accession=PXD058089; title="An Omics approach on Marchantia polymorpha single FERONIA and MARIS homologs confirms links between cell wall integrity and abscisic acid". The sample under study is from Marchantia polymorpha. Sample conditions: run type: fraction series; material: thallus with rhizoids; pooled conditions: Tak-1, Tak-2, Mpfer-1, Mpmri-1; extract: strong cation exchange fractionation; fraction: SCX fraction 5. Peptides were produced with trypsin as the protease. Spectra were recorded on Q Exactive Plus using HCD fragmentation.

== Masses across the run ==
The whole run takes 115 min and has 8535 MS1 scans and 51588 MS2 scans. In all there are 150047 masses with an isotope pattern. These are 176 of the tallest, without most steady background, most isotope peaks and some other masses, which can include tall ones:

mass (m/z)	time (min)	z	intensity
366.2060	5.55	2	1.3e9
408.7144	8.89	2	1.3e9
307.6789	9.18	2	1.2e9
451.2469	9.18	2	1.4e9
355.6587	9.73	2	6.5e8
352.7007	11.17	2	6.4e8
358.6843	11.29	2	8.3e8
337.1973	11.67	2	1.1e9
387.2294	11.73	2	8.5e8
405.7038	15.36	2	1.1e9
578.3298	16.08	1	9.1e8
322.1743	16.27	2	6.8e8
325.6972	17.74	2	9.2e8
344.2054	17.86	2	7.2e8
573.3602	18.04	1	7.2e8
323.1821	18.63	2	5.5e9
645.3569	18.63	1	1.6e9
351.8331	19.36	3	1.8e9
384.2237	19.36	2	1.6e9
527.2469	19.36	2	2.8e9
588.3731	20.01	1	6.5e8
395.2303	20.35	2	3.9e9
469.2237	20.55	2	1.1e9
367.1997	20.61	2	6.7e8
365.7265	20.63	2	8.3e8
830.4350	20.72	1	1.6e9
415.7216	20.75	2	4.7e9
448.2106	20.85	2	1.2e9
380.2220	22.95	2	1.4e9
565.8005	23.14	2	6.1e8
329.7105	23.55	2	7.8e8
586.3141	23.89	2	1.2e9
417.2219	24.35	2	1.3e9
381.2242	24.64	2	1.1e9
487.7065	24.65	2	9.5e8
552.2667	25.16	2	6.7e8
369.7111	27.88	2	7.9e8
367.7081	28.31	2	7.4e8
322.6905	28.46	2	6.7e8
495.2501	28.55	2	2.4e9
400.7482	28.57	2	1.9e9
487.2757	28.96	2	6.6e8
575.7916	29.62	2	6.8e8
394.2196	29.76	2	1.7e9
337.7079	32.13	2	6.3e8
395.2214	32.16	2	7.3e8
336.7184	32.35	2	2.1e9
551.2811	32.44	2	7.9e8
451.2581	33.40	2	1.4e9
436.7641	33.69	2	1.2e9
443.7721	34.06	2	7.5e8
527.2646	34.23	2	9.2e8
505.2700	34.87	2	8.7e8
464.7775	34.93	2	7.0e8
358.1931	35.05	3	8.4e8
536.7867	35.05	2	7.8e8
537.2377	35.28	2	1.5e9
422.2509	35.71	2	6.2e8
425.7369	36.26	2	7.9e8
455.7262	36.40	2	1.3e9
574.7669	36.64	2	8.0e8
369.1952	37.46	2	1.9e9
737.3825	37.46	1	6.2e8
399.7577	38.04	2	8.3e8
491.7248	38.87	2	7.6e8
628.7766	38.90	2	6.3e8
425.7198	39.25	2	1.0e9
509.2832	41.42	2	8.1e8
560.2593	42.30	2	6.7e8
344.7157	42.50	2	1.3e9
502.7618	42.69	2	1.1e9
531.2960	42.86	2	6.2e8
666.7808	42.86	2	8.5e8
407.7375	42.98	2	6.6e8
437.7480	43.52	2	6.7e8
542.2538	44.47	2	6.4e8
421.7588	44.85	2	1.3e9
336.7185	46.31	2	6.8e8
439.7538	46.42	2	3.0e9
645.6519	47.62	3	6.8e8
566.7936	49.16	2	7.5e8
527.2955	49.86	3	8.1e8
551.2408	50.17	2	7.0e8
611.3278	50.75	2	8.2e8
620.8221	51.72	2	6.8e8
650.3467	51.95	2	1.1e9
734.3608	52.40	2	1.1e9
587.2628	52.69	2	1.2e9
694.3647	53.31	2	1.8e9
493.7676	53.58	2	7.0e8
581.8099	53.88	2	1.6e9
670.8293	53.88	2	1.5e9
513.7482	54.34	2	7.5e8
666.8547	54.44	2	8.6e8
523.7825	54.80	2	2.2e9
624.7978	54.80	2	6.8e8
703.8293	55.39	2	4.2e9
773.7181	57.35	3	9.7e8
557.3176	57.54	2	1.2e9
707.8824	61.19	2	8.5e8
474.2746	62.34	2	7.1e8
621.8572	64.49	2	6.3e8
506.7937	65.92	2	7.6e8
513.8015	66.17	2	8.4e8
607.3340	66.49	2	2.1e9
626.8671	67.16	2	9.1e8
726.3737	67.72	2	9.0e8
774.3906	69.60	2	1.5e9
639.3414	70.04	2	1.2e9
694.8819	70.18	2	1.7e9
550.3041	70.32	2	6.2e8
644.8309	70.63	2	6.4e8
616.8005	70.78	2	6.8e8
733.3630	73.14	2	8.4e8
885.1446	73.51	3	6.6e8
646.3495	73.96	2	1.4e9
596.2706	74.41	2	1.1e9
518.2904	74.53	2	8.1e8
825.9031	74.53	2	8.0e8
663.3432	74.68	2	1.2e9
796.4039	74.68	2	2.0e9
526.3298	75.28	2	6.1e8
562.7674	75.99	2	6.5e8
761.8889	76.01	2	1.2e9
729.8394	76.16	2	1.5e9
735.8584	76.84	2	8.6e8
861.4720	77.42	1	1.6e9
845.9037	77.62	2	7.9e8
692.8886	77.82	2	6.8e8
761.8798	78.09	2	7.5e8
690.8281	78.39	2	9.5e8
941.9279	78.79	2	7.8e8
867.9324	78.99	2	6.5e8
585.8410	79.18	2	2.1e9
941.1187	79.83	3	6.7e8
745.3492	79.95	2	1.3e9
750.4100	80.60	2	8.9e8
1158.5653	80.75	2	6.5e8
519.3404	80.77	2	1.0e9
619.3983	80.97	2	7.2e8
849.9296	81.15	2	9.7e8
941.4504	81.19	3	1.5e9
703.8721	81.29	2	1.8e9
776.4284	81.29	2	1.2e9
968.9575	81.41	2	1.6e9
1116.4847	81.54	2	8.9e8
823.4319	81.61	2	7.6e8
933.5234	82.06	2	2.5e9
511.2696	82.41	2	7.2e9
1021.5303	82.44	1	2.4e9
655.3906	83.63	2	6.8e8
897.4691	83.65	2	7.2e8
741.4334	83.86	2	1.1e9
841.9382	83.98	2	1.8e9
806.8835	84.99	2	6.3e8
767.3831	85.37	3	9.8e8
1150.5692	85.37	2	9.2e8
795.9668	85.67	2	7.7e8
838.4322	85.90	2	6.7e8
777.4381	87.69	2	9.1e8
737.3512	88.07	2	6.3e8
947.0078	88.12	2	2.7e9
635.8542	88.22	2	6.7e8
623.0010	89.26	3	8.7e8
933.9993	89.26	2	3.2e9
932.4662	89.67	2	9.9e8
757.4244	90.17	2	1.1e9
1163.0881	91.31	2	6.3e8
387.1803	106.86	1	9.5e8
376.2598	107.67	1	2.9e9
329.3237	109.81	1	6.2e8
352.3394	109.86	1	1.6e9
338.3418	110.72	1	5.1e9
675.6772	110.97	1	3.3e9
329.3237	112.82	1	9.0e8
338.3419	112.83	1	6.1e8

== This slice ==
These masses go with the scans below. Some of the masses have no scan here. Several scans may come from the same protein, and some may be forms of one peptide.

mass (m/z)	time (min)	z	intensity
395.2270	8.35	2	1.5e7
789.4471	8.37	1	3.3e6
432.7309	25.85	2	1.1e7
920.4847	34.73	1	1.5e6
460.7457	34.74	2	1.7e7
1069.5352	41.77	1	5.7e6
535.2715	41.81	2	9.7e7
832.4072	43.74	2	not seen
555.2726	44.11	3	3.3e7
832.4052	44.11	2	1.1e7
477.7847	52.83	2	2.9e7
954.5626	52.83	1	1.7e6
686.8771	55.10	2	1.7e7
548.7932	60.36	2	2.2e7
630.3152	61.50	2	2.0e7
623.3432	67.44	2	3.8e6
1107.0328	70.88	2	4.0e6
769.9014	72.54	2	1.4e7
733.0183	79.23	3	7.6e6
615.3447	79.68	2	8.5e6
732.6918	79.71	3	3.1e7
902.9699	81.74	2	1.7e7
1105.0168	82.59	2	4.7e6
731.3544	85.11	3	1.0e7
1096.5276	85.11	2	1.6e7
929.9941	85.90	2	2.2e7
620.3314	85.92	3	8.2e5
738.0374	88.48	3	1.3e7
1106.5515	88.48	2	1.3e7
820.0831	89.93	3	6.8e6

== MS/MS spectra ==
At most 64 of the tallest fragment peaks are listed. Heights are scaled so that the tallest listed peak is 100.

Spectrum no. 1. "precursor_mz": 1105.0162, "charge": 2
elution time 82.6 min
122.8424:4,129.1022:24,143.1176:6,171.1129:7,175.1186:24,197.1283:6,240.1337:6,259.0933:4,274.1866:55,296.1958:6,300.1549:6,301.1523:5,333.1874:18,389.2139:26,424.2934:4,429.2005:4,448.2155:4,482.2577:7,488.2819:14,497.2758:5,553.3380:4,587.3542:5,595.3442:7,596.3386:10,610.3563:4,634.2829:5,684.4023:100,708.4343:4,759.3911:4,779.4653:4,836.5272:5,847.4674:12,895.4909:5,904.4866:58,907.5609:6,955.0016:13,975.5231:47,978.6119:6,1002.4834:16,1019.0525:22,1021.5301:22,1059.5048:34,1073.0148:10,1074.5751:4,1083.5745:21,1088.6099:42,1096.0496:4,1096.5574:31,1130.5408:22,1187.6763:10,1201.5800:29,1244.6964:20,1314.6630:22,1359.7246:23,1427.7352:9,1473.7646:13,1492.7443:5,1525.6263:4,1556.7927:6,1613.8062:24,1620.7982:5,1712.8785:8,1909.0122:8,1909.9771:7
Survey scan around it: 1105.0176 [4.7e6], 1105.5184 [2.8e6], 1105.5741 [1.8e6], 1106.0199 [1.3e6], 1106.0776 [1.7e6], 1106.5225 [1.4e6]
Shortlist:
1. GLEEC[+57.0215]M[+15.9949]NN[+0.9840]GVLAGYPVVDVR [99%]
Source protein: Elongation factor G, chloroplastic (AXG93_4577s1040, A0A176W5Y1)
Peak identities: 143.12 is a2, 171.11 is b2, 175.12 is y1, 197.13 is internal PV, 259.09 is internal EE, 274.19 is y2, 296.20 is internal PVV, 300.15 is b3, 389.21 is y3, 429.20 is b4, 488.28 is y4, 587.35 is y5, 684.40 is y6, 847.47 is y7, 904.49 is y8, 975.52 is y9, 1073.01 is p-CH4SO++, 1088.61 is y10, 1187.68 is y11, 1244.70 is y12, 1359.72 is y13, 1473.76 is y14, 1525.63 is b14, 1620.80 is y15

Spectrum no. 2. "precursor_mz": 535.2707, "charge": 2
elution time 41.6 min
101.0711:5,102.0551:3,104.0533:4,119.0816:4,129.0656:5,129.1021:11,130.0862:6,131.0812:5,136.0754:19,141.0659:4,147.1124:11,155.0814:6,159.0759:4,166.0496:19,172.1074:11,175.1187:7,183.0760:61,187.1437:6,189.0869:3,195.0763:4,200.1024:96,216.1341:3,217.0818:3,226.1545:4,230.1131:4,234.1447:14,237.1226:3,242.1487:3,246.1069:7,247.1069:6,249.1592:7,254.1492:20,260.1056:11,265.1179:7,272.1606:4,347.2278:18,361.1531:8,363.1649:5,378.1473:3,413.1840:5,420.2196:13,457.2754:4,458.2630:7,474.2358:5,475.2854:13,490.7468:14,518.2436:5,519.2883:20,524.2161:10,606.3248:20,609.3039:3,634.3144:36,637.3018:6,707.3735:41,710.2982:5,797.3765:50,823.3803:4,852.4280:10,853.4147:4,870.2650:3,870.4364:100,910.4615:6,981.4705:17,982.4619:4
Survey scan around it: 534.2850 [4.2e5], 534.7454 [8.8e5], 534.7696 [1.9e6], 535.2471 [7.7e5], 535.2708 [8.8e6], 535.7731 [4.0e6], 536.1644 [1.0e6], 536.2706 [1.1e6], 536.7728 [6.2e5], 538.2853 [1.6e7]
Shortlist:
1. AQYTMQLSK [99%]
Source protein: Elongation factor G, chloroplastic (AXG93_4577s1040, A0A176W5Y1)
Peak identities: 101.07 is immonium Q, 104.05 is immonium M, 129.10 is y1-H2O, 130.09 is y1-NH3, 136.08 is immonium Y, 147.11 is y1, 172.11 is a2, 183.08 is b2-NH3, 200.10 is b2, 216.13 is y2-H2O, 234.14 is y2, 237.12 is internal YT-CO, 242.15 is internal QL, 247.11 is internal YT-H2O, 260.11 is internal MQ, 265.12 is internal YT, 347.23 is y3, 361.15 is internal TMQ, 363.16 is b3, 457.28 is y4-H2O, 458.26 is y4-NH3, 474.24 is internal TMQL, 475.29 is y4, 490.75 is y8-H2O++, 524.22 is internal QYTM, 606.32 is y5, 707.37 is y6, 852.43 is y7-H2O, 853.41 is y7-NH3, 870.44 is y7, 981.47 is y8-NH3

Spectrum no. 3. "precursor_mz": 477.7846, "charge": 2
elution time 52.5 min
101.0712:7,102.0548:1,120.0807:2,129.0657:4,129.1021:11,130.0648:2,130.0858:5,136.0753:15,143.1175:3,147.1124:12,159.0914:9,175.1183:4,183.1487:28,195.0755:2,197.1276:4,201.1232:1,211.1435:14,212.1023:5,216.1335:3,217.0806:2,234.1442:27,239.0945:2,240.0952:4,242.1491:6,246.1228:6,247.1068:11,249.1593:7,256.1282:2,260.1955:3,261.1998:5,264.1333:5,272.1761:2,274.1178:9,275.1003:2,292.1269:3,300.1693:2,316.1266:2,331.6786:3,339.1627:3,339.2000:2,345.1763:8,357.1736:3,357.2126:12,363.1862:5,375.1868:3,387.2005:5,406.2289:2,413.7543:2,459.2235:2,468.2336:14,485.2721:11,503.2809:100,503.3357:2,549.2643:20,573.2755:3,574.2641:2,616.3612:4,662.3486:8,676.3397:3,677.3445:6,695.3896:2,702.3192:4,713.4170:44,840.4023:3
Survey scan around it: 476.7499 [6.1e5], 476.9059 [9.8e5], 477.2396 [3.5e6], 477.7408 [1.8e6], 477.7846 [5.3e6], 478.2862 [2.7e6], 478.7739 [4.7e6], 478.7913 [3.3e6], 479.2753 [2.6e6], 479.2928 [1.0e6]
Shortlist:
1. GAIPIPGTTK [99%]
Source protein: NADP-dependent oxidoreductase domain-containing protein (AXG93_2891s1570, A0A176WPC2)
Peak identities: 101.07 is a2, 129.07 is b2, 129.10 is y1-H2O, 130.09 is y1-NH3, 147.11 is y1, 183.15 is internal IP-CO, 211.14 is internal IP, 242.15 is b3, 256.13 is internal PGT, 300.17 is y6-NH3++, 339.20 is b4, 357.17 is internal PGTT, 357.21 is y7++, 406.23 is y4, 413.75 is y8++, 485.27 is y5-H2O, 503.28 is y5, 616.36 is y6, 713.42 is y7

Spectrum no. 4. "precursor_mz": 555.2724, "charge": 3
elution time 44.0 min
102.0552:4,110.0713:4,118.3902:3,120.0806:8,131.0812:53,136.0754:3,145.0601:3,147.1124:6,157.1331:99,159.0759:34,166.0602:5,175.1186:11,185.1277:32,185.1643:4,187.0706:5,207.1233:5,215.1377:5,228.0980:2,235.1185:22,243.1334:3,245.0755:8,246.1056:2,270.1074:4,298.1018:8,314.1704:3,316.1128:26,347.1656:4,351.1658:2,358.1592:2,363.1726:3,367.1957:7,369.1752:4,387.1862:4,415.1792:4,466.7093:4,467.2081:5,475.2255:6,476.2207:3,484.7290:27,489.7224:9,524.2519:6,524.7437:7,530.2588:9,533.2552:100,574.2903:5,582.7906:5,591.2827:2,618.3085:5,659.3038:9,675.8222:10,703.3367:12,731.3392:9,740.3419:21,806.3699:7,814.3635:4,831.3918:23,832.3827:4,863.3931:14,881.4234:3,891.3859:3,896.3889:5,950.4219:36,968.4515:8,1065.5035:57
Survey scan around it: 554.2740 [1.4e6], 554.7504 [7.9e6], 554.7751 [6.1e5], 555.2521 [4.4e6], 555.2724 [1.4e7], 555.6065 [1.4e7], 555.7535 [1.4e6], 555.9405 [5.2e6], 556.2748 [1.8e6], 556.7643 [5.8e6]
Shortlist:
1. ALEDAVPHQEVQGDR [99%]
Source protein: NADP-dependent oxidoreductase domain-containing protein (AXG93_2891s1570, A0A176WPC2)
Peak identities: 102.06 is immonium E, 110.07 is immonium H, 157.13 is a2, 175.12 is y1, 185.13 is b2, 187.07 is internal DA, 207.12 is internal PH-CO, 215.14 is internal LE-CO, 235.12 is internal PH, 243.13 is internal LE, 245.08 is internal ED, 298.10 is internal EDA-H2O, 314.17 is b3, 316.11 is internal EDA, 347.17 is y3, 358.16 is internal LED, 415.18 is internal EDAV, 475.23 is y4, 476.22 is y8-NH3++, 484.73 is y8++, 524.25 is y9-H2O++, 524.74 is y9-NH3++, 533.26 is y9++, 574.29 is y5, 582.79 is y10++, 591.28 is internal PHQEV, 618.31 is y11++, 675.82 is y12++, 703.34 is y6, 731.34 is y13-H2O++, 740.34 is y13++, 814.36 is y7-NH3, 831.39 is y7, 968.45 is y8, 1065.50 is y9
Looks chimeric with: SASGFEYGYK (2+, m/z 554.75): 147.11 is y1, 159.08 is b2, 246.11 is b3, 367.20 is y3, 530.26 is y4, 659.30 is y5, 806.37 is y6, 863.39 is y7, 950.42 is y8

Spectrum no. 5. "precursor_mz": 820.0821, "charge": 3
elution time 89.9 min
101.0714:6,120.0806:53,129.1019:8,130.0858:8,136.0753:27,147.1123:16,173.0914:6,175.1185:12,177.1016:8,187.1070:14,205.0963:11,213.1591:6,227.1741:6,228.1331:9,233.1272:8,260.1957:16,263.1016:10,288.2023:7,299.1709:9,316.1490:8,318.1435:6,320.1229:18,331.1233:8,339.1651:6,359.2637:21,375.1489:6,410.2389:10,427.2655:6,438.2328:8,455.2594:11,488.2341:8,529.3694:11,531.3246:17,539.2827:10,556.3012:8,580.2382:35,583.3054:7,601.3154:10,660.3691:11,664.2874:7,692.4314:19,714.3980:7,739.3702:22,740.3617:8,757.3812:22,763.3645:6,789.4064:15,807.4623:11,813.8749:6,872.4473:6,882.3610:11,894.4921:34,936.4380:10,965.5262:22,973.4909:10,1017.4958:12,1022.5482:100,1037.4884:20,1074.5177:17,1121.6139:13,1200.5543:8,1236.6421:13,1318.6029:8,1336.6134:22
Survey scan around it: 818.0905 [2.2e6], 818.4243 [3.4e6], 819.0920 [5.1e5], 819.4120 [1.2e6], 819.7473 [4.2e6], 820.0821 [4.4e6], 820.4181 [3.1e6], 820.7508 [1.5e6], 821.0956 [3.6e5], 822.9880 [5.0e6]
Shortlist:
1. QGLGVTGGSPYGFDVGASDYGIVLK selected as M+1 [99%]
Source protein: peptidylprolyl isomerase (AXG93_2685s1040, A0A176WJQ1)
Peak identities: 101.07 is a1, 120.08 is immonium F, 129.10 is y1-H2O, 130.09 is y1-NH3, 136.08 is immonium Y, 147.11 is y1, 177.10 is internal GF-CO, 205.10 is internal GF, 213.16 is internal IV, 228.13 is internal GLG, 260.20 is y2, 263.10 is internal FD, 299.17 is b3, 318.14 is internal PYG, 320.12 is internal GFD, 331.12 is internal GASD, 339.17 is b4-NH3, 359.26 is y3, 427.27 is a5, 438.23 is b5-NH3, 455.26 is b5, 529.37 is y5, 539.28 is b6-NH3, 556.30 is b6, 580.24 is internal PYGFD, 692.43 is y6, 739.37 is b9-H2O, 740.36 is b9-NH3, 757.38 is b9, 807.46 is y7, 894.49 is y8, 965.53 is y9, 1017.50 is b11, 1022.55 is y10, 1074.52 is b12, 1121.61 is y11, 1236.64 is y12, 1318.60 is b14-H2O, 1336.61 is b14

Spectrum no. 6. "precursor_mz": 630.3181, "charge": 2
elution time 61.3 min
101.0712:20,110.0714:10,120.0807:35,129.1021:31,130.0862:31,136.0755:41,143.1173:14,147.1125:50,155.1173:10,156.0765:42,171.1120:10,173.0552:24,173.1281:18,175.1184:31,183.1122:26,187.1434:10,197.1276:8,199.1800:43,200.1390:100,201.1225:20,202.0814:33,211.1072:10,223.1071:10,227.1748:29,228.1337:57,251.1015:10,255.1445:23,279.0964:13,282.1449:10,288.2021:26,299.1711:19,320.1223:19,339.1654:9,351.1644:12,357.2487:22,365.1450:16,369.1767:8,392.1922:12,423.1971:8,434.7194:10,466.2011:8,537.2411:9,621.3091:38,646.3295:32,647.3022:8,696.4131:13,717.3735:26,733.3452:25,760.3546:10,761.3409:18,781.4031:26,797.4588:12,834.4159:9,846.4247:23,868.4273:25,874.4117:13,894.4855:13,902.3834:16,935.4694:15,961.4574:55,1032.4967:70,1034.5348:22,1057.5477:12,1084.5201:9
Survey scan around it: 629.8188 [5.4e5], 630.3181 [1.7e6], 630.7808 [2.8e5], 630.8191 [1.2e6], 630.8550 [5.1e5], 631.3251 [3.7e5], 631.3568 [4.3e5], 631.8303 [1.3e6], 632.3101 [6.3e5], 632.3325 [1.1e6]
Shortlist:
1. NLADLSENDIR [99%]
Source protein: NADP-dependent oxidoreductase domain-containing protein (AXG93_2891s1570, A0A176WPC2)
Peak identities: 175.12 is y1, 200.14 is a2, 211.11 is b2-NH3, 228.13 is b2, 282.14 is b3-NH3, 288.20 is y2, 299.17 is b3, 621.31 is p-H2O++, 733.35 is y6, 846.42 is y7, 961.46 is y8, 1032.50 is y9

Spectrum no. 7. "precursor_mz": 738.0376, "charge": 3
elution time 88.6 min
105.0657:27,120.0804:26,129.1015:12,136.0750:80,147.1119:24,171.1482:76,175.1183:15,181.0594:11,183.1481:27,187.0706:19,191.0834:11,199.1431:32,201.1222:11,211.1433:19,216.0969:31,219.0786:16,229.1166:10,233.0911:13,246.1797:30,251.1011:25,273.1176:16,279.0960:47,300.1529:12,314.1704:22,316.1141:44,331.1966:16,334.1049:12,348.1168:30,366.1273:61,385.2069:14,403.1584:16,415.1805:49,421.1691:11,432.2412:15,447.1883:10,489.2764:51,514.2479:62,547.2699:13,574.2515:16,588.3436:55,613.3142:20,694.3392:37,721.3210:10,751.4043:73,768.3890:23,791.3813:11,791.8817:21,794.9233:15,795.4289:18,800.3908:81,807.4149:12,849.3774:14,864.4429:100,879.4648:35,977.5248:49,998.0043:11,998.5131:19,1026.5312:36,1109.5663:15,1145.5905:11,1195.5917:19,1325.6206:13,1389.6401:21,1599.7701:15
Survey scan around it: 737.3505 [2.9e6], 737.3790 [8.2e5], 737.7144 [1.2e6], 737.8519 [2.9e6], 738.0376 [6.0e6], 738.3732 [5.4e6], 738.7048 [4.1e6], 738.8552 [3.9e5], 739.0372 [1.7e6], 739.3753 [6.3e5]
Shortlist:
1. VVDAEVPLSEM[+15.9949]FQYVSNLR [99%]
Source protein: Elongation factor G, chloroplastic (AXG93_4577s1040, A0A176W5Y1)
Peak identities: 120.08 is immonium F, 136.08 is immonium Y, 171.15 is a2, 175.12 is y1, 183.15 is internal PL-CO, 187.07 is internal DA, 199.14 is b2, 201.12 is internal LS, 211.14 is internal PL, 229.12 is internal EV, 300.15 is internal AEV, 314.17 is b3, 316.11 is internal DAE, 385.21 is b4, 415.18 is internal VDAE, 489.28 is y4, 514.25 is b5, 574.25 is internal PLSEM[+15.9949], 588.34 is y5, 613.31 is b6, 721.32 is internal PLSEM[+15.9949]F, 751.40 is y6, 768.39 is y13-CH4SO++, 791.38 is y13-H2O++, 791.88 is y13-NH3++, 800.39 is y13++, 879.46 is y7, 1026.53 is y8, 1109.57 is y9-CH4SO, 1389.64 is y11, 1599.77 is y13
Looks chimeric with: YDSMLGIFDADVK (2+, m/z 737.35): 147.11 is y1, 246.18 is y2, 279.10 is b2, 366.13 is b3, 432.24 is y4, 547.27 is y5, 694.34 is y6, 807.41 is y7, 864.44 is y8, 977.52 is y9, 1195.59 is y11

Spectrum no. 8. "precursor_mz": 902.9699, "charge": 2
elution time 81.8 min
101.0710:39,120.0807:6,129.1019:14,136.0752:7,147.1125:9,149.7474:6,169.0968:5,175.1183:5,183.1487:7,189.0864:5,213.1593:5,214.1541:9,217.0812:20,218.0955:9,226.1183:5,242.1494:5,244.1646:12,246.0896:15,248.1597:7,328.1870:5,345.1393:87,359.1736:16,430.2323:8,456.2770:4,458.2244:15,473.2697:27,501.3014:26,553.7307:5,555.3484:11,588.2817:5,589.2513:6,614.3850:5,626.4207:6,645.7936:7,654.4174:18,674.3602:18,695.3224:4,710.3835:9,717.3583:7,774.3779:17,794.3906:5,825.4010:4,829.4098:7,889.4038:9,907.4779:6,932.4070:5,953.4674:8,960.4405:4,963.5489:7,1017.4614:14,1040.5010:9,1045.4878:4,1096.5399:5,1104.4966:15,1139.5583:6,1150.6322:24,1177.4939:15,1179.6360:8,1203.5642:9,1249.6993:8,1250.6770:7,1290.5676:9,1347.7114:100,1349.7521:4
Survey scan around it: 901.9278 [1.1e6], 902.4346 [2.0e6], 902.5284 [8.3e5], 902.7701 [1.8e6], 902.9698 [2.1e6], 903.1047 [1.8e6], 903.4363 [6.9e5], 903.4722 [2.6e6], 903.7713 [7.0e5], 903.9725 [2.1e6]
Shortlist:
1. SEQIPASEFTTLPSGLK [99%]
Source protein: peptidylprolyl isomerase (AXG93_2685s1040, A0A176WJQ1)
Peak identities: 101.07 is immonium Q, 120.08 is immonium F, 129.10 is y1-H2O, 147.11 is y1, 169.10 is internal PA, 189.09 is a2, 214.15 is internal QI-CO, 217.08 is b2, 242.15 is internal QI, 345.14 is b3, 458.22 is b4, 473.27 is y9-H2O++, 501.30 is y5, 614.39 is y6, 674.36 is y13++, 963.55 is y9, 1347.71 is y13

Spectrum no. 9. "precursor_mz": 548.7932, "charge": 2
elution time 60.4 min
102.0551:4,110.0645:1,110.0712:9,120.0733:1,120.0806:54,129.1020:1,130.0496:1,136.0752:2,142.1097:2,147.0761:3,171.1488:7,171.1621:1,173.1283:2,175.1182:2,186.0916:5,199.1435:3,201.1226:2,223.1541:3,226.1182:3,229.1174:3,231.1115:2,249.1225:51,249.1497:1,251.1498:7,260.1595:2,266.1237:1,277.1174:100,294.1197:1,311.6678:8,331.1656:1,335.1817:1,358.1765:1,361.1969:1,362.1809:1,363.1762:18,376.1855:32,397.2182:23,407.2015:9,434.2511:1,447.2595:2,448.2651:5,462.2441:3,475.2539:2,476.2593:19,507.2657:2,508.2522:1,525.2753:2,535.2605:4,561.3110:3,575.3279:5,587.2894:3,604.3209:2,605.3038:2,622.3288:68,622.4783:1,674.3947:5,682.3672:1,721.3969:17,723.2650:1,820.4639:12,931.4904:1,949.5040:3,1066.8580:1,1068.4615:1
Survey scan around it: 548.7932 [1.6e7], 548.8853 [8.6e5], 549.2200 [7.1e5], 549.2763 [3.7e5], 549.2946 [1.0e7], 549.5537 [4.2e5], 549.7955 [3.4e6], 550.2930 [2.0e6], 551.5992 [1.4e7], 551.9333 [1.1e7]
Shortlist:
1. FEVVPQHIQ [99%]
Source protein: Elongation factor G, chloroplastic (AXG93_4577s1040, A0A176W5Y1)
Peak identities: 102.06 is immonium E, 110.07 is immonium H, 120.08 is immonium F, 130.05 is y1-NH3, 147.08 is y1, 171.15 is internal VV-CO, 199.14 is internal VV, 201.12 is internal EV-CO, 223.15 is internal HI-CO, 226.12 is internal PQ, 229.12 is internal EV, 249.12 is a2, 251.15 is internal HI, 260.16 is y2, 266.12 is internal QH, 277.12 is b2, 311.67 is y5++, 358.18 is b3-H2O, 363.18 is internal PQH, 376.19 is b3, 397.22 is y3, 447.26 is a4, 462.24 is internal VPQH, 475.25 is b4, 476.26 is internal PQHI, 507.27 is y4-H2O, 508.25 is y4-NH3, 525.28 is y4, 605.30 is y5-NH3, 622.33 is y5, 721.40 is y6, 820.46 is y7, 931.49 is y8-H2O, 949.50 is y8

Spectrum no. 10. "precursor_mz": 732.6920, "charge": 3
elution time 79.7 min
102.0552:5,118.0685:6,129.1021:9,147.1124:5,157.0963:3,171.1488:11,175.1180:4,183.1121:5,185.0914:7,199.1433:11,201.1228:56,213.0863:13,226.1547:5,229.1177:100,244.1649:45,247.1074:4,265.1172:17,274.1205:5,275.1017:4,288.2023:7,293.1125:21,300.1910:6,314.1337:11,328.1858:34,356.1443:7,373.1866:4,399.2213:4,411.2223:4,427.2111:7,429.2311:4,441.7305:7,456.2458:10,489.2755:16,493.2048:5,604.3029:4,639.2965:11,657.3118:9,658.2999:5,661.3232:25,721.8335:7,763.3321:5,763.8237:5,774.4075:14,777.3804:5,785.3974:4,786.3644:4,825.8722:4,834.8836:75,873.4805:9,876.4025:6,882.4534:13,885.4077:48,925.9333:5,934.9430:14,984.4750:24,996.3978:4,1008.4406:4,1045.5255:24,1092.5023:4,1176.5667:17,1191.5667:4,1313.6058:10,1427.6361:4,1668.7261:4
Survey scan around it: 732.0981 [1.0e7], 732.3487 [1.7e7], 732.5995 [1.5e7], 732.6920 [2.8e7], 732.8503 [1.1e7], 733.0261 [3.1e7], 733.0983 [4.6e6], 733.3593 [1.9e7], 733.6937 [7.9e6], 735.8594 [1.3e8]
Shortlist:
1. VEVVTPEEHMGDVIGDLNSR [99%]
Source protein: Elongation factor G, chloroplastic (AXG93_4577s1040, A0A176W5Y1)
Peak identities: 102.06 is immonium E, 171.15 is internal VV-CO, 175.12 is y1, 199.14 is internal VV, 201.12 is a2, 229.12 is b2, 300.19 is a3, 328.19 is b3, 356.14 is internal PEE, 399.22 is internal IGDL, 429.23 is internal EVVT, 489.28 is y4, 493.20 is internal PEEH, 604.30 is y5, 657.31 is y12++, 661.32 is y6, 721.83 is y13++, 774.41 is y7, 786.36 is y14++, 825.87 is y15-H2O++, 834.88 is y15++, 873.48 is y8, 876.40 is y16-H2O++, 885.41 is y16++, 925.93 is y17-H2O++, 934.94 is y17++, 984.48 is y18++, 1045.53 is y10, 1176.57 is y11

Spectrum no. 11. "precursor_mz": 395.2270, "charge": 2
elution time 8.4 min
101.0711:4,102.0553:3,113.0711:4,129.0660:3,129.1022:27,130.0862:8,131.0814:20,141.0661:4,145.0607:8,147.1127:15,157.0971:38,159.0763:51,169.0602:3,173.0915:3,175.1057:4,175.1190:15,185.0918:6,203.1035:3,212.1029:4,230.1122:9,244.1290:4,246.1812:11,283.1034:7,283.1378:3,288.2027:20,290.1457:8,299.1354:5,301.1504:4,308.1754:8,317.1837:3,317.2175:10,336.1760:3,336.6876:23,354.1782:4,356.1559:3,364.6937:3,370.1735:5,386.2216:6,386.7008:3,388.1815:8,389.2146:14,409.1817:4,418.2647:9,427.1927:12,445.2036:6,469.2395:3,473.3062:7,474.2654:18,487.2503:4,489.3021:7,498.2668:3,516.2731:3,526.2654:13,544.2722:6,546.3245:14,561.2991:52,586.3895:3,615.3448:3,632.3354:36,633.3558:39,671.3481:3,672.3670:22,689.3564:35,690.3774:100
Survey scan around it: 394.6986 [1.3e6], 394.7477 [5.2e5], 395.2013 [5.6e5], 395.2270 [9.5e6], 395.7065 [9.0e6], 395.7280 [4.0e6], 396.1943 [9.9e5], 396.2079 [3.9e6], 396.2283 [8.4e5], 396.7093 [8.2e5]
Shortlist:
1. VGSGATAVK [99%]
Source protein: peptidylprolyl isomerase (AXG93_2685s1040, A0A176WJQ1)
Peak identities: 101.07 is internal GA-CO, 129.07 is internal GA, 129.10 is a2, 130.09 is y1-NH3, 145.06 is internal GS, 147.11 is y1, 157.10 is b2, 173.09 is internal AT, 244.13 is b3, 246.18 is y2, 283.14 is b4-H2O, 301.15 is b4, 308.18 is y7-H2O++, 317.18 is y7++, 317.22 is y3, 336.69 is y8-H2O++, 354.18 is b5-H2O, 386.22 is p-H2O++, 418.26 is y4, 489.30 is y5, 516.27 is a7, 526.27 is b7-H2O, 544.27 is b7, 546.32 is y6, 615.34 is y7-H2O, 633.36 is y7, 672.37 is y8-H2O, 690.38 is y8
Looks chimeric with: TGASGEIR (2+, m/z 395.71): 159.08 is b2, 175.12 is y1, 230.11 is b3, 288.20 is y2, 474.27 is y4, 561.30 is y5, 632.34 is y6, 689.36 is y7

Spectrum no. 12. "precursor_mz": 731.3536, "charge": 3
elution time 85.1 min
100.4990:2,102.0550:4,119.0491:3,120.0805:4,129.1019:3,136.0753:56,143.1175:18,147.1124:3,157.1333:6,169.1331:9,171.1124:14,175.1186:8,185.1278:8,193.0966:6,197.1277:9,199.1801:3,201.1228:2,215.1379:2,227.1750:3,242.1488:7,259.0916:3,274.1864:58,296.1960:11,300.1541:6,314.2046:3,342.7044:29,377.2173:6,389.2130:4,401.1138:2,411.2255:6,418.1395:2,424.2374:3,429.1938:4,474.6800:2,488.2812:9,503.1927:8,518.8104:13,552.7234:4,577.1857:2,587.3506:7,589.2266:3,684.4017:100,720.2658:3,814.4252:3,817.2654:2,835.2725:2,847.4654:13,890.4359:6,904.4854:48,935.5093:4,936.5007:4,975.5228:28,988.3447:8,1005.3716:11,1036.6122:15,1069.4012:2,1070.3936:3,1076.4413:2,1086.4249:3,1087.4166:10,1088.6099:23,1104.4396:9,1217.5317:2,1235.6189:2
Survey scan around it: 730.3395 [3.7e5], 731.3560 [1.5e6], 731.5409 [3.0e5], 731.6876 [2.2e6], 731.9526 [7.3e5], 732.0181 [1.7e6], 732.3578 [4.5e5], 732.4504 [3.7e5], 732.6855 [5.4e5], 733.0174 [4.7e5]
Compared with scan 1, the neutral mass is about 16.98 Da lighter. The peaks in common include scan 1's y3, y4, y5, y6, y7, y8, y9 and y10.
Shortlist:
1. GLEEC[+57.0215]MNNGVLAGYPVVDVR [99%]
Source protein: Elongation factor G, chloroplastic (AXG93_4577s1040, A0A176W5Y1)
Peak identities: 102.06 is immonium E, 136.08 is immonium Y, 143.12 is a2, 157.13 is internal LA-CO, 169.13 is internal PV-CO, 171.11 is b2, 175.12 is y1, 185.13 is internal LA, 197.13 is internal PV, 242.15 is internal LAG, 259.09 is internal EE, 274.19 is y2, 296.20 is internal PVV, 300.15 is b3, 342.70 is y6++, 389.21 is y3, 411.23 is internal PVVD, 424.24 is y7++, 429.19 is b4, 488.28 is y4, 587.35 is y5, 589.23 is b5, 684.40 is y6, 720.27 is b6, 847.47 is y7, 904.49 is y8, 975.52 is y9, 988.34 is b9-NH3, 1005.37 is b9, 1076.44 is a10, 1086.42 is b10-H2O, 1087.42 is b10-NH3, 1088.61 is y10, 1104.44 is b10, 1217.53 is b11

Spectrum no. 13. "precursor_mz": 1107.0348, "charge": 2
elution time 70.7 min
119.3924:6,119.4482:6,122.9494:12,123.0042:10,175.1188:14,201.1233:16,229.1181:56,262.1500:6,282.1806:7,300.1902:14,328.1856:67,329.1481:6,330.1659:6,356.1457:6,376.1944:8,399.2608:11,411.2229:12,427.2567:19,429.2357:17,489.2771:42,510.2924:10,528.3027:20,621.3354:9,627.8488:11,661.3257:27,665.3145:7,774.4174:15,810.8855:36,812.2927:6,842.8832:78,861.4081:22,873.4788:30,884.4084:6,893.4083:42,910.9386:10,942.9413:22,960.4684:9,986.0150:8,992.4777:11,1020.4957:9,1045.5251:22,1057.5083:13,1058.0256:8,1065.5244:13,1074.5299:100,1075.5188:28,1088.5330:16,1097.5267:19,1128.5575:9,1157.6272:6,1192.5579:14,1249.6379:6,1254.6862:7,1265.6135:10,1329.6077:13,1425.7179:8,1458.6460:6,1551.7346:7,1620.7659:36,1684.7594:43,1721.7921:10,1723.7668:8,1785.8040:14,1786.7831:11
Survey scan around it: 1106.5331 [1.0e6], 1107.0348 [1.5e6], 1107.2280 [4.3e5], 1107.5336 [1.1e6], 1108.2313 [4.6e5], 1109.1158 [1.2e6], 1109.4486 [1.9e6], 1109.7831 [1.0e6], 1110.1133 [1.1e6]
Shortlist:
1. VEVVTPEEHM[+15.9949]GDVIGDLNSR selected as M+1 [99%]
Source protein: Elongation factor G, chloroplastic (AXG93_4577s1040, A0A176W5Y1)
Peak identities: 175.12 is y1, 201.12 is a2, 229.12 is b2, 262.15 is y2, 300.19 is a3, 328.19 is b3, 356.15 is internal PEE, 376.19 is y3, 399.26 is a4, 427.26 is b4, 429.24 is internal EVVT, 489.28 is y4, 510.29 is b5-H2O, 528.30 is b5, 661.33 is y6, 665.31 is y12++, 774.42 is y7, 810.89 is y15-CH4SO++, 842.88 is y15++, 861.41 is y16-CH4SO++, 873.48 is y8, 884.41 is y16-H2O++, 893.41 is y16++, 910.94 is y17-CH4SO++, 942.94 is y17++, 992.48 is y18++, 1020.50 is b9, 1045.53 is y10, 1074.53 is p-CH4SO++, 1097.53 is p-H2O++, 1128.56 is y11-CH4SO, 1192.56 is y11, 1551.73 is b14, 1620.77 is y15-CH4SO, 1684.76 is y15, 1785.80 is y16

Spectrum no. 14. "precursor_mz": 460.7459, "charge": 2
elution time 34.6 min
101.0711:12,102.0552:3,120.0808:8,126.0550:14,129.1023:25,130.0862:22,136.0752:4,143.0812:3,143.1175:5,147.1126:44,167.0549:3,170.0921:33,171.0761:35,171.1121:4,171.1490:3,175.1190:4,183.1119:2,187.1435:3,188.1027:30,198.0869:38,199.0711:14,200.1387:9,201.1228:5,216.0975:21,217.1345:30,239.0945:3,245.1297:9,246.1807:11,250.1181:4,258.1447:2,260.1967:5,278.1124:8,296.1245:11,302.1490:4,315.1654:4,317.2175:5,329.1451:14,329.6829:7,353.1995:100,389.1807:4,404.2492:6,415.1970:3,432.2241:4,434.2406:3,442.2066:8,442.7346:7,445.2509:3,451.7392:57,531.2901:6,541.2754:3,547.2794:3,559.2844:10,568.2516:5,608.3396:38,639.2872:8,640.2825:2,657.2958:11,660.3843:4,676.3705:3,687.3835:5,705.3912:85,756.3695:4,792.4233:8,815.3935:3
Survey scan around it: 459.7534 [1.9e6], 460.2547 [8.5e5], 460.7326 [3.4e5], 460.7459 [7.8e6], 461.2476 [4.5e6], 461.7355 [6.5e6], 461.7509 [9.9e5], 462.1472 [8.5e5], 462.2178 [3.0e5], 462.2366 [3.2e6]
Shortlist:
1. QSPFGSAVK [99%]
Source protein: peptidylprolyl isomerase (AXG93_2685s1040, A0A176WJQ1)
Peak identities: 101.07 is a1, 120.08 is immonium F, 129.10 is y1-H2O, 130.09 is y1-NH3, 143.12 is internal AV-CO, 147.11 is y1, 171.11 is internal AV, 188.10 is a2, 198.09 is b2-H2O, 199.07 is b2-NH3, 216.10 is b2, 217.13 is internal PF-CO, 245.13 is internal PF, 246.18 is y2, 258.14 is internal SAV, 296.12 is b3-NH3, 302.15 is internal PFG, 315.17 is internal GSAV, 317.22 is y3, 353.20 is y7++, 389.18 is internal SPFG, 404.25 is y4, 442.21 is b4-H2O, 451.74 is p-H2O++, 559.28 is internal PFGSAV, 608.34 is y6, 657.30 is b7-H2O, 687.38 is y7-H2O, 705.39 is y7, 756.37 is b8-H2O, 792.42 is y8

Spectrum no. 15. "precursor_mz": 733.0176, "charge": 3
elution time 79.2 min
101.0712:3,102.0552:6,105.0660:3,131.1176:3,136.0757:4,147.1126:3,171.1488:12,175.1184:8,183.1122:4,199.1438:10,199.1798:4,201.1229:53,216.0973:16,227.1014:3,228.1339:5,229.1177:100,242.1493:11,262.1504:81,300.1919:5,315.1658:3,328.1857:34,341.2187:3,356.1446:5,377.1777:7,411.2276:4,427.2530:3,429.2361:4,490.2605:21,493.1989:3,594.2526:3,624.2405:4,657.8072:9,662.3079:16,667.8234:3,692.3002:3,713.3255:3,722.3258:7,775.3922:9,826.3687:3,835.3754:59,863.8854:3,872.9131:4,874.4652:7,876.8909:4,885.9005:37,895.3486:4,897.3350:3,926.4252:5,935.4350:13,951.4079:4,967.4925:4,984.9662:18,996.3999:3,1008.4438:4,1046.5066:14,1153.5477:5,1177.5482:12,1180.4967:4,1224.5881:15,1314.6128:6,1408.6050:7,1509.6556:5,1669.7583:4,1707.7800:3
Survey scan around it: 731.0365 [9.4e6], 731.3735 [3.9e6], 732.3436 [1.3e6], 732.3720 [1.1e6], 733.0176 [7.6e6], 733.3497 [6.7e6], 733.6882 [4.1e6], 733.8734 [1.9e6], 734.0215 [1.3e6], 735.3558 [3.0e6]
Against scan 10, this peptide measures about 0.98 Da heavier. Shared peaks include scan 10's b2, b3 and y1. Shifted by that mass: scan 10's y4 to 490.26, y6 to 662.31, y7 to 775.39, y8 to 874.47, y10 to 1046.51.
Shortlist:
1. VEVVTPEEHMGDVIGDLN[+0.9840]SR [99%]
Source protein: Elongation factor G, chloroplastic (AXG93_4577s1040, A0A176W5Y1)
Peak identities: 102.06 is immonium E, 171.15 is internal VV-CO, 175.12 is y1, 199.14 is internal VV, 201.12 is a2, 227.10 is internal PE, 229.12 is b2, 262.15 is y2, 300.19 is a3, 328.19 is b3, 356.14 is internal PEE, 377.18 is y3, 427.25 is b4, 429.24 is internal EVVT, 490.26 is y4, 493.20 is internal PEEH, 624.24 is internal PEEHM, 657.81 is y12++, 662.31 is y6, 713.33 is y13-H2O++, 722.33 is y13++, 775.39 is y7, 826.37 is y15-H2O++, 835.38 is y15++, 874.47 is y8, 876.89 is y16-H2O++, 885.90 is y16++, 926.43 is y17-H2O++, 935.44 is y17++, 984.97 is y18++, 1046.51 is y10, 1177.55 is y11, 1314.61 is y12, 1669.76 is y15, 1707.78 is b16

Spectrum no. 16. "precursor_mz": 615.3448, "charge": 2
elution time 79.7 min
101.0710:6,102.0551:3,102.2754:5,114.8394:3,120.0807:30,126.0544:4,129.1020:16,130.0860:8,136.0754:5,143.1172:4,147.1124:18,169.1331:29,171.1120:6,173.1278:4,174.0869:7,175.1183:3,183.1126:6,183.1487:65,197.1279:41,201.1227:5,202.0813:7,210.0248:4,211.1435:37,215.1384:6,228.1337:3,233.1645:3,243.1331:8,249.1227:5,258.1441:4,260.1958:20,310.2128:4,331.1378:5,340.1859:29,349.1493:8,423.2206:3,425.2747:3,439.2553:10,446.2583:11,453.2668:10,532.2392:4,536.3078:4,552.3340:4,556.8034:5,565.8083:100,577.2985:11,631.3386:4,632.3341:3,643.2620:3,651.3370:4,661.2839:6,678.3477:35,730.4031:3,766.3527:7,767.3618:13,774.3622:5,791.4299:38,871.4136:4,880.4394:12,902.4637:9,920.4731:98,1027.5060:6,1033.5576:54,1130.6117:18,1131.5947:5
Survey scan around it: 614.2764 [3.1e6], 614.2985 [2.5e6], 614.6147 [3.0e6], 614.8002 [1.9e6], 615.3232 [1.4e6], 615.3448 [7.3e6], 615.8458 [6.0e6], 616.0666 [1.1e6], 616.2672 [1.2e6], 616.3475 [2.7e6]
Shortlist:
1. VPIEITMGELK [99%]
Source protein: NADP-dependent oxidoreductase domain-containing protein (AXG93_2891s1570, A0A176WPC2)
Peak identities: 102.06 is immonium E, 129.10 is y1-H2O, 130.09 is y1-NH3, 147.11 is y1, 169.13 is a2, 183.15 is internal PI-CO, 197.13 is b2, 211.14 is internal PI, 215.14 is internal IT, 243.13 is internal IE, 260.20 is y2, 310.21 is b3, 340.19 is internal PIE, 439.26 is b4, 446.26 is y4, 453.27 is internal PIEI, 552.33 is b5, 556.80 is y10-H2O++, 565.81 is y10++, 577.30 is y5, 678.35 is y6, 791.43 is y7, 902.46 is y8-H2O, 920.47 is y8, 1033.56 is y9, 1130.61 is y10

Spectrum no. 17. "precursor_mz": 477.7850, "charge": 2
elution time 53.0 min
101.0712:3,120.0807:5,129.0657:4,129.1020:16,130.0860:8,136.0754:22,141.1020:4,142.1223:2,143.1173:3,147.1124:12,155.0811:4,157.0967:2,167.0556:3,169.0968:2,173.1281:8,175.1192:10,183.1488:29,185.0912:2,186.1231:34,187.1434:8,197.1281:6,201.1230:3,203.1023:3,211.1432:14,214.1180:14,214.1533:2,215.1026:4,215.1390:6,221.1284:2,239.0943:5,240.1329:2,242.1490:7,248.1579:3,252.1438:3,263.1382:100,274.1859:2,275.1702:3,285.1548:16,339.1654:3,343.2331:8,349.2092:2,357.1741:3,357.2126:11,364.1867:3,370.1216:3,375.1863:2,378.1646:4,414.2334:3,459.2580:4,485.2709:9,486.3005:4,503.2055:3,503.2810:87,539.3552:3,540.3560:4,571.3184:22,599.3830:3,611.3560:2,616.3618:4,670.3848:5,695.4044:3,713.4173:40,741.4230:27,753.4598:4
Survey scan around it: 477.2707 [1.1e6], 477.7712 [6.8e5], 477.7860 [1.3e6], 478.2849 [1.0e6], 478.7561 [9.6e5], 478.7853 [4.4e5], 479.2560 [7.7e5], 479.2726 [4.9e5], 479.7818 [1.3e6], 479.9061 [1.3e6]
Same precursor as scan 3. Recurring here: scan 3's b2, b3, y1, y5, y6, y7 and y7++.
Shortlist:
1. GAIPIPGTTK [99%]
Source protein: NADP-dependent oxidoreductase domain-containing protein (AXG93_2891s1570, A0A176WPC2)
Peak identities: 101.07 is a2, 129.07 is b2, 129.10 is y1-H2O, 130.09 is y1-NH3, 147.11 is y1, 214.15 is a3, 242.15 is b3, 248.16 is y2, 252.14 is y5++, 349.21 is y3, 357.17 is internal PGTT, 357.21 is y7++, 485.27 is y5-H2O, 503.28 is y5, 616.36 is y6, 695.40 is y7-H2O, 713.42 is y7

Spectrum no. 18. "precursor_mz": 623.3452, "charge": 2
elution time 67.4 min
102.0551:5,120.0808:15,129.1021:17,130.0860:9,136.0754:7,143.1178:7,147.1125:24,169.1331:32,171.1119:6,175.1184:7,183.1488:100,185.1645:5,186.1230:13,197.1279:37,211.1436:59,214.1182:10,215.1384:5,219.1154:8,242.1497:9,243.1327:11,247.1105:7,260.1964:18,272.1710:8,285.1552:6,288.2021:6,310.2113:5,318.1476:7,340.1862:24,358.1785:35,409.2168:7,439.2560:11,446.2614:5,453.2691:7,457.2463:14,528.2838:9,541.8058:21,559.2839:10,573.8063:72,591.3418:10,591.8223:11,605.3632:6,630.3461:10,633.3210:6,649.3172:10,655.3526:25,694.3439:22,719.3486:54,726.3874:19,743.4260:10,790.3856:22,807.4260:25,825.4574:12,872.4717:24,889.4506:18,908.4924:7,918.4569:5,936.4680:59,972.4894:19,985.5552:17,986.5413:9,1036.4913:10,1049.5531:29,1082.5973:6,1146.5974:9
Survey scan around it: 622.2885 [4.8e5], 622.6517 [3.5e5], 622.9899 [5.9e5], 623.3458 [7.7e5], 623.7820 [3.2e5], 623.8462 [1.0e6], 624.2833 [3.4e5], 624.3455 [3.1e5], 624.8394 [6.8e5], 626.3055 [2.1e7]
Relative to scan 16, the neutral mass is about 16.00 Da heavier. The peaks in common include scan 16's b2, b3, b4, y1, y2 and y4. Moved by the same mass: that scan's y6 to 694.34, y7 to 807.43, y8 to 936.47, y9 to 1049.55, y10 to 1146.60.
Shortlist:
1. VPIEITM[+15.9949]GELK [90%]
Source protein: NADP-dependent oxidoreductase domain-containing protein (AXG93_2891s1570, A0A176WPC2)
Peak identities: 102.06 is immonium E, 129.10 is y1-H2O, 130.09 is y1-NH3, 147.11 is y1, 169.13 is a2, 197.13 is b2, 260.20 is y2, 310.21 is b3, 340.19 is internal PIE, 439.26 is b4, 446.26 is y4, 453.27 is internal PIEI, 541.81 is y10-CH4SO++, 573.81 is y10++, 591.34 is p-CH4SO++, 630.35 is y6-CH4SO, 694.34 is y6, 743.43 is y7-CH4SO, 807.43 is y7, 872.47 is y8-CH4SO, 918.46 is y8-H2O, 936.47 is y8, 985.56 is y9-CH4SO, 1049.55 is y9, 1146.60 is y10

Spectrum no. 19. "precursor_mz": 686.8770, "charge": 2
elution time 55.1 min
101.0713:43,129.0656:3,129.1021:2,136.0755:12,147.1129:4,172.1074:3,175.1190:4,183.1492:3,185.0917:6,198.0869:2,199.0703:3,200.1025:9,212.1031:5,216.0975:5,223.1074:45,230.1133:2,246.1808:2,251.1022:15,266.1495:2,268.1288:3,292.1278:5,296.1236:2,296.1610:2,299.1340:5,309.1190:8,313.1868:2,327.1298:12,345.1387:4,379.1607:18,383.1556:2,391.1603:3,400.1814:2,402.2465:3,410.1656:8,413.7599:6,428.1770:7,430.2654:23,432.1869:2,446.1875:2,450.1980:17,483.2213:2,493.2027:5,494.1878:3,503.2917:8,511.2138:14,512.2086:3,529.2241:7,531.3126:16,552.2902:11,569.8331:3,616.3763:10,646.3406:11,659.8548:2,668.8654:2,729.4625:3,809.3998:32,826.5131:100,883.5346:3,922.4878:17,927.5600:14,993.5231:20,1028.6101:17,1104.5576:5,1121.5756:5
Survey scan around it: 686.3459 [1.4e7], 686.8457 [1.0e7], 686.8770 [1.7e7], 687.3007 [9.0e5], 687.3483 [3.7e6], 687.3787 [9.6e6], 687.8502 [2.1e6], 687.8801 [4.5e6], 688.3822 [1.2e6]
Shortlist:
1. ESQTTPILTQVR [99%]
Source protein: Thylakoid membrane protein slr0575 (AXG93_154s1510, A0A176VJD3)
Peak identities: 101.07 is immonium Q, 175.12 is y1, 199.07 is b2-H2O, 327.13 is b3-H2O, 345.14 is b3, 402.25 is y3, 413.76 is y7++, 428.18 is b4-H2O, 446.19 is b4, 503.29 is y4, 529.22 is b5-H2O, 569.83 is y10-H2O++, 616.38 is y5, 729.46 is y6, 826.51 is y7, 927.56 is y8, 1028.61 is y9
Looks chimeric with: SYQAIYDTPSVK (2+, m/z 686.34): 147.11 is y1, 246.18 is y2, 251.10 is b2, 379.16 is b3, 430.27 is y4, 450.20 is b4, 531.31 is y5, 646.34 is y6, 809.40 is y7, 922.49 is y8, 993.52 is y9, 1121.58 is y10

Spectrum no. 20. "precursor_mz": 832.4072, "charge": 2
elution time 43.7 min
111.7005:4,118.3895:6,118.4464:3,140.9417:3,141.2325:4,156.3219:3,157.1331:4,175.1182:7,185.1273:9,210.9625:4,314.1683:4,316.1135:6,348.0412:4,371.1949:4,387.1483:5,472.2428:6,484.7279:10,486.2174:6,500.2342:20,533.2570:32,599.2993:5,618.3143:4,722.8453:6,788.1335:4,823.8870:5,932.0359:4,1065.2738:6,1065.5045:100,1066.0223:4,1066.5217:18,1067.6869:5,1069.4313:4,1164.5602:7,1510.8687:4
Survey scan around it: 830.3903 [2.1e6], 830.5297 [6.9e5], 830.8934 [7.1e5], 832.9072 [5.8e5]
Same neutral mass as scan 4, in a different charge state and at about the same time. Shared peaks include scan 4's b2, b3, y1, y8++, y9, y9++ and y11++.
Shortlist:
1. ALEDAVPHQEVQGDR [99%]
Source protein: NADP-dependent oxidoreductase domain-containing protein (AXG93_2891s1570, A0A176WPC2)
Peak identities: 157.13 is a2, 175.12 is y1, 185.13 is b2, 314.17 is b3, 316.11 is internal EDA, 484.73 is y8++, 500.23 is b5, 533.26 is y9++, 599.30 is b6, 618.31 is y11++, 823.89 is p-NH3++, 1065.50 is y9, 1164.56 is y10

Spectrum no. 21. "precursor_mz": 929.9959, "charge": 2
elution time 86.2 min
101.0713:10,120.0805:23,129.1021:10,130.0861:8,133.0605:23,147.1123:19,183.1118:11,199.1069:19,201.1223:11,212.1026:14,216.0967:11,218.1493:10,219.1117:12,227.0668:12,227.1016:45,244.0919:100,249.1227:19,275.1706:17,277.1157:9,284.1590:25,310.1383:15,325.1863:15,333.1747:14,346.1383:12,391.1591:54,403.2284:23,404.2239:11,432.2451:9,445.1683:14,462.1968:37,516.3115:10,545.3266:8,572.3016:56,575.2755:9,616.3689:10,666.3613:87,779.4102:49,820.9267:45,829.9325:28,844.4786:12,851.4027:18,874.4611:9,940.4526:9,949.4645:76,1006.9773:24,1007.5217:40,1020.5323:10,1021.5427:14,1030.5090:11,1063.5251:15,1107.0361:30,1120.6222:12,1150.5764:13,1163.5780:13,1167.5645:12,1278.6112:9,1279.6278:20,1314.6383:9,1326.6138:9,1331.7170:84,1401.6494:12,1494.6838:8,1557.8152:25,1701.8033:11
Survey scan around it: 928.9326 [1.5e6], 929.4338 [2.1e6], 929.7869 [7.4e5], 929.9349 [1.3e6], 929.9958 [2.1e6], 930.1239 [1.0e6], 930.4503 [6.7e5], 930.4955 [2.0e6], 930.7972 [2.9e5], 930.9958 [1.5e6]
Shortlist:
1. ISTPEPNIYEVALVADK [99%]
Source protein: Thylakoid membrane protein slr0575 (AXG93_154s1510, A0A176VJD3)
Peak identities: 129.10 is y1-H2O, 130.09 is y1-NH3, 147.11 is y1, 183.11 is b2-H2O, 201.12 is b2, 284.16 is b3-H2O, 325.19 is internal PNI, 333.17 is y3, 432.25 is y4, 545.33 is y5, 616.37 is y6, 666.36 is y12++, 779.41 is y14++, 820.93 is y15-H2O++, 829.93 is y15++, 844.48 is y8, 1120.62 is y10, 1314.64 is b12, 1331.72 is y12, 1557.82 is y14
Looks chimeric with: DQFALSLDPVTAQSFHDETLPAEGAK (3+, m/z 929.79): 218.15 is y2, 244.09 is b2, 275.17 is y3, 391.16 is b3, 462.20 is b4, 572.30 is y6, 1167.56 is y11, 1701.80 is y16

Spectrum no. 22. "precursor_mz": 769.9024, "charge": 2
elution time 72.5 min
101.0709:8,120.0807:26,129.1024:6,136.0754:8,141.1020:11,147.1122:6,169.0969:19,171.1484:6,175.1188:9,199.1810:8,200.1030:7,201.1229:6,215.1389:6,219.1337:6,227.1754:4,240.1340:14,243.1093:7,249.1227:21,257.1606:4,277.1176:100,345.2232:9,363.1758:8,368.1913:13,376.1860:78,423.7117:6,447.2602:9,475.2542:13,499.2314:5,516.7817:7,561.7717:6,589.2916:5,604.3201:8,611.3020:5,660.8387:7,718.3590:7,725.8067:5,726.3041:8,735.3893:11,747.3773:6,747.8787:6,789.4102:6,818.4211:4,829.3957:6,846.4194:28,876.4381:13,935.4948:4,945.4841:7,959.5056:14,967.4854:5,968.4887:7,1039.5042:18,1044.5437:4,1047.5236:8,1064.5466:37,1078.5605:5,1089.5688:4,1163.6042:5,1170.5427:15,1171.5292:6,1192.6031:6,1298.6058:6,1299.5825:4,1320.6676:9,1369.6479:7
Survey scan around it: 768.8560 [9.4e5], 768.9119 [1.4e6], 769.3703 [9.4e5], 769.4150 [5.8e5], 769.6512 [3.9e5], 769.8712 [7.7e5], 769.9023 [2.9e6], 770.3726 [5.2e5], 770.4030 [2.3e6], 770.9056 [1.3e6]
Against scan 9, this peptide measures about 442.22 Da heavier. Recurring here: scan 9's b2, b3 and b4. Shifted by that mass: that scan's y1 to 589.29 (y5 here), y4 to 967.49 (y8 here), y5 to 1064.55 (y9 here), y6 to 1163.60 (y10 here).
Shortlist:
1. FEVVPQHIQNQIS [99%]
Source protein: Elongation factor G, chloroplastic (AXG93_4577s1040, A0A176W5Y1)
Peak identities: 101.07 is immonium Q, 120.08 is immonium F, 201.12 is y2-H2O, 219.13 is y2, 243.11 is internal QN, 249.12 is a2, 277.12 is b2, 363.18 is internal PQH, 376.19 is b3, 447.26 is a4, 475.25 is b4, 589.29 is y5, 604.32 is internal PQHIQ, 660.84 is b11++, 718.36 is internal PQHIQN, 967.49 is y8, 1047.52 is y9-NH3, 1064.55 is y9, 1078.56 is b9, 1163.60 is y10, 1192.60 is b10, 1320.67 is b11

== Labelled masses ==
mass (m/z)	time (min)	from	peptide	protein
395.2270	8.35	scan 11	VGSGATAVK	peptidylprolyl isomerase (A0A176WJQ1)
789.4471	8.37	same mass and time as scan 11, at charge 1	VGSGATAVK	peptidylprolyl isomerase (A0A176WJQ1)
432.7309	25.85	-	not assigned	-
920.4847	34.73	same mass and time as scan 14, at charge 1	QSPFGSAVK	peptidylprolyl isomerase (A0A176WJQ1)
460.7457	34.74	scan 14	QSPFGSAVK	peptidylprolyl isomerase (A0A176WJQ1)
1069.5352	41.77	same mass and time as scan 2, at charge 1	AQYTMQLSK	Elongation factor G, chloroplastic (A0A176W5Y1)
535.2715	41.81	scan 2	AQYTMQLSK	Elongation factor G, chloroplastic (A0A176W5Y1)
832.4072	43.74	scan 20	ALEDAVPHQEVQGDR	NADP-dependent oxidoreductase domain-containing protein (A0A176WPC2)
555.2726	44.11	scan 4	ALEDAVPHQEVQGDR	NADP-dependent oxidoreductase domain-containing protein (A0A176WPC2)
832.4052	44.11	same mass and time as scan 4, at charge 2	ALEDAVPHQEVQGDR	NADP-dependent oxidoreductase domain-containing protein (A0A176WPC2)
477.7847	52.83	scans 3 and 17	GAIPIPGTTK	NADP-dependent oxidoreductase domain-containing protein (A0A176WPC2)
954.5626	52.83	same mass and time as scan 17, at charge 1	GAIPIPGTTK	NADP-dependent oxidoreductase domain-containing protein (A0A176WPC2)
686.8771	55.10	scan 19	ESQTTPILTQVR	Thylakoid membrane protein slr0575 (A0A176VJD3)
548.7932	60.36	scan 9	FEVVPQHIQ	Elongation factor G, chloroplastic (A0A176W5Y1)
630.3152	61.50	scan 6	NLADLSENDIR	NADP-dependent oxidoreductase domain-containing protein (A0A176WPC2)
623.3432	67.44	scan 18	VPIEITM[+15.9949]GELK	NADP-dependent oxidoreductase domain-containing protein (A0A176WPC2)
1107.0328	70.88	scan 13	VEVVTPEEHM[+15.9949]GDVIGDLNSR selected as M+1	Elongation factor G, chloroplastic (A0A176W5Y1)
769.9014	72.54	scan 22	FEVVPQHIQNQIS	Elongation factor G, chloroplastic (A0A176W5Y1)
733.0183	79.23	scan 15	VEVVTPEEHMGDVIGDLN[+0.9840]SR	Elongation factor G, chloroplastic (A0A176W5Y1)
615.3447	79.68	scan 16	VPIEITMGELK	NADP-dependent oxidoreductase domain-containing protein (A0A176WPC2)
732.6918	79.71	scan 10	VEVVTPEEHMGDVIGDLNSR	Elongation factor G, chloroplastic (A0A176W5Y1)
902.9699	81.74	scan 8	SEQIPASEFTTLPSGLK	peptidylprolyl isomerase (A0A176WJQ1)
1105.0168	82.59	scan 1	GLEEC[+57.0215]M[+15.9949]NN[+0.9840]GVLAGYPVVDVR	Elongation factor G, chloroplastic (A0A176W5Y1)
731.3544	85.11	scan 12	GLEEC[+57.0215]MNNGVLAGYPVVDVR	Elongation factor G, chloroplastic (A0A176W5Y1)
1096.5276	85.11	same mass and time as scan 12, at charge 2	GLEEC[+57.0215]MNNGVLAGYPVVDVR	Elongation factor G, chloroplastic (A0A176W5Y1)
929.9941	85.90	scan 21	ISTPEPNIYEVALVADK	Thylakoid membrane protein slr0575 (A0A176VJD3)
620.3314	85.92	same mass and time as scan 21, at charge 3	ISTPEPNIYEVALVADK	Thylakoid membrane protein slr0575 (A0A176VJD3)
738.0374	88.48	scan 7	VVDAEVPLSEM[+15.9949]FQYVSNLR	Elongation factor G, chloroplastic (A0A176W5Y1)
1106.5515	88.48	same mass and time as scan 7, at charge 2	VVDAEVPLSEM[+15.9949]FQYVSNLR	Elongation factor G, chloroplastic (A0A176W5Y1)
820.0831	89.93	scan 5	QGLGVTGGSPYGFDVGASDYGIVLK selected as M+1	peptidylprolyl isomerase (A0A176WJQ1)

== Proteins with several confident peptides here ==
- Scans 1, 2, 7, 9, 10, 12, 13, 15 and 22: 6 peptides of Elongation factor G, chloroplastic (AXG93_4577s1040, A0A176W5Y1). These scans cover residues 637-656, 700-719, 735-753 and 760-781 of its 790 residues.
- Scans 3, 4, 6, 16, 17, 18 and 20: 4 peptides of NADP-dependent oxidoreductase domain-containing protein (AXG93_2891s1570, A0A176WPC2). These scans cover residues 131-141, 215-225, 269-278 and 300-314 of its 338 residues.
- Scans 5, 8, 11 and 14: 4 peptides of peptidylprolyl isomerase (AXG93_2685s1040, A0A176WJQ1). These scans cover residues 105-121, 127-135, 157-181 and 231-239 of its 243 residues.
- Scans 19 and 21: 2 peptides of Thylakoid membrane protein slr0575 (AXG93_154s1510, A0A176VJD3). These scans cover residues 149-160 and 246-262 of its 276 residues.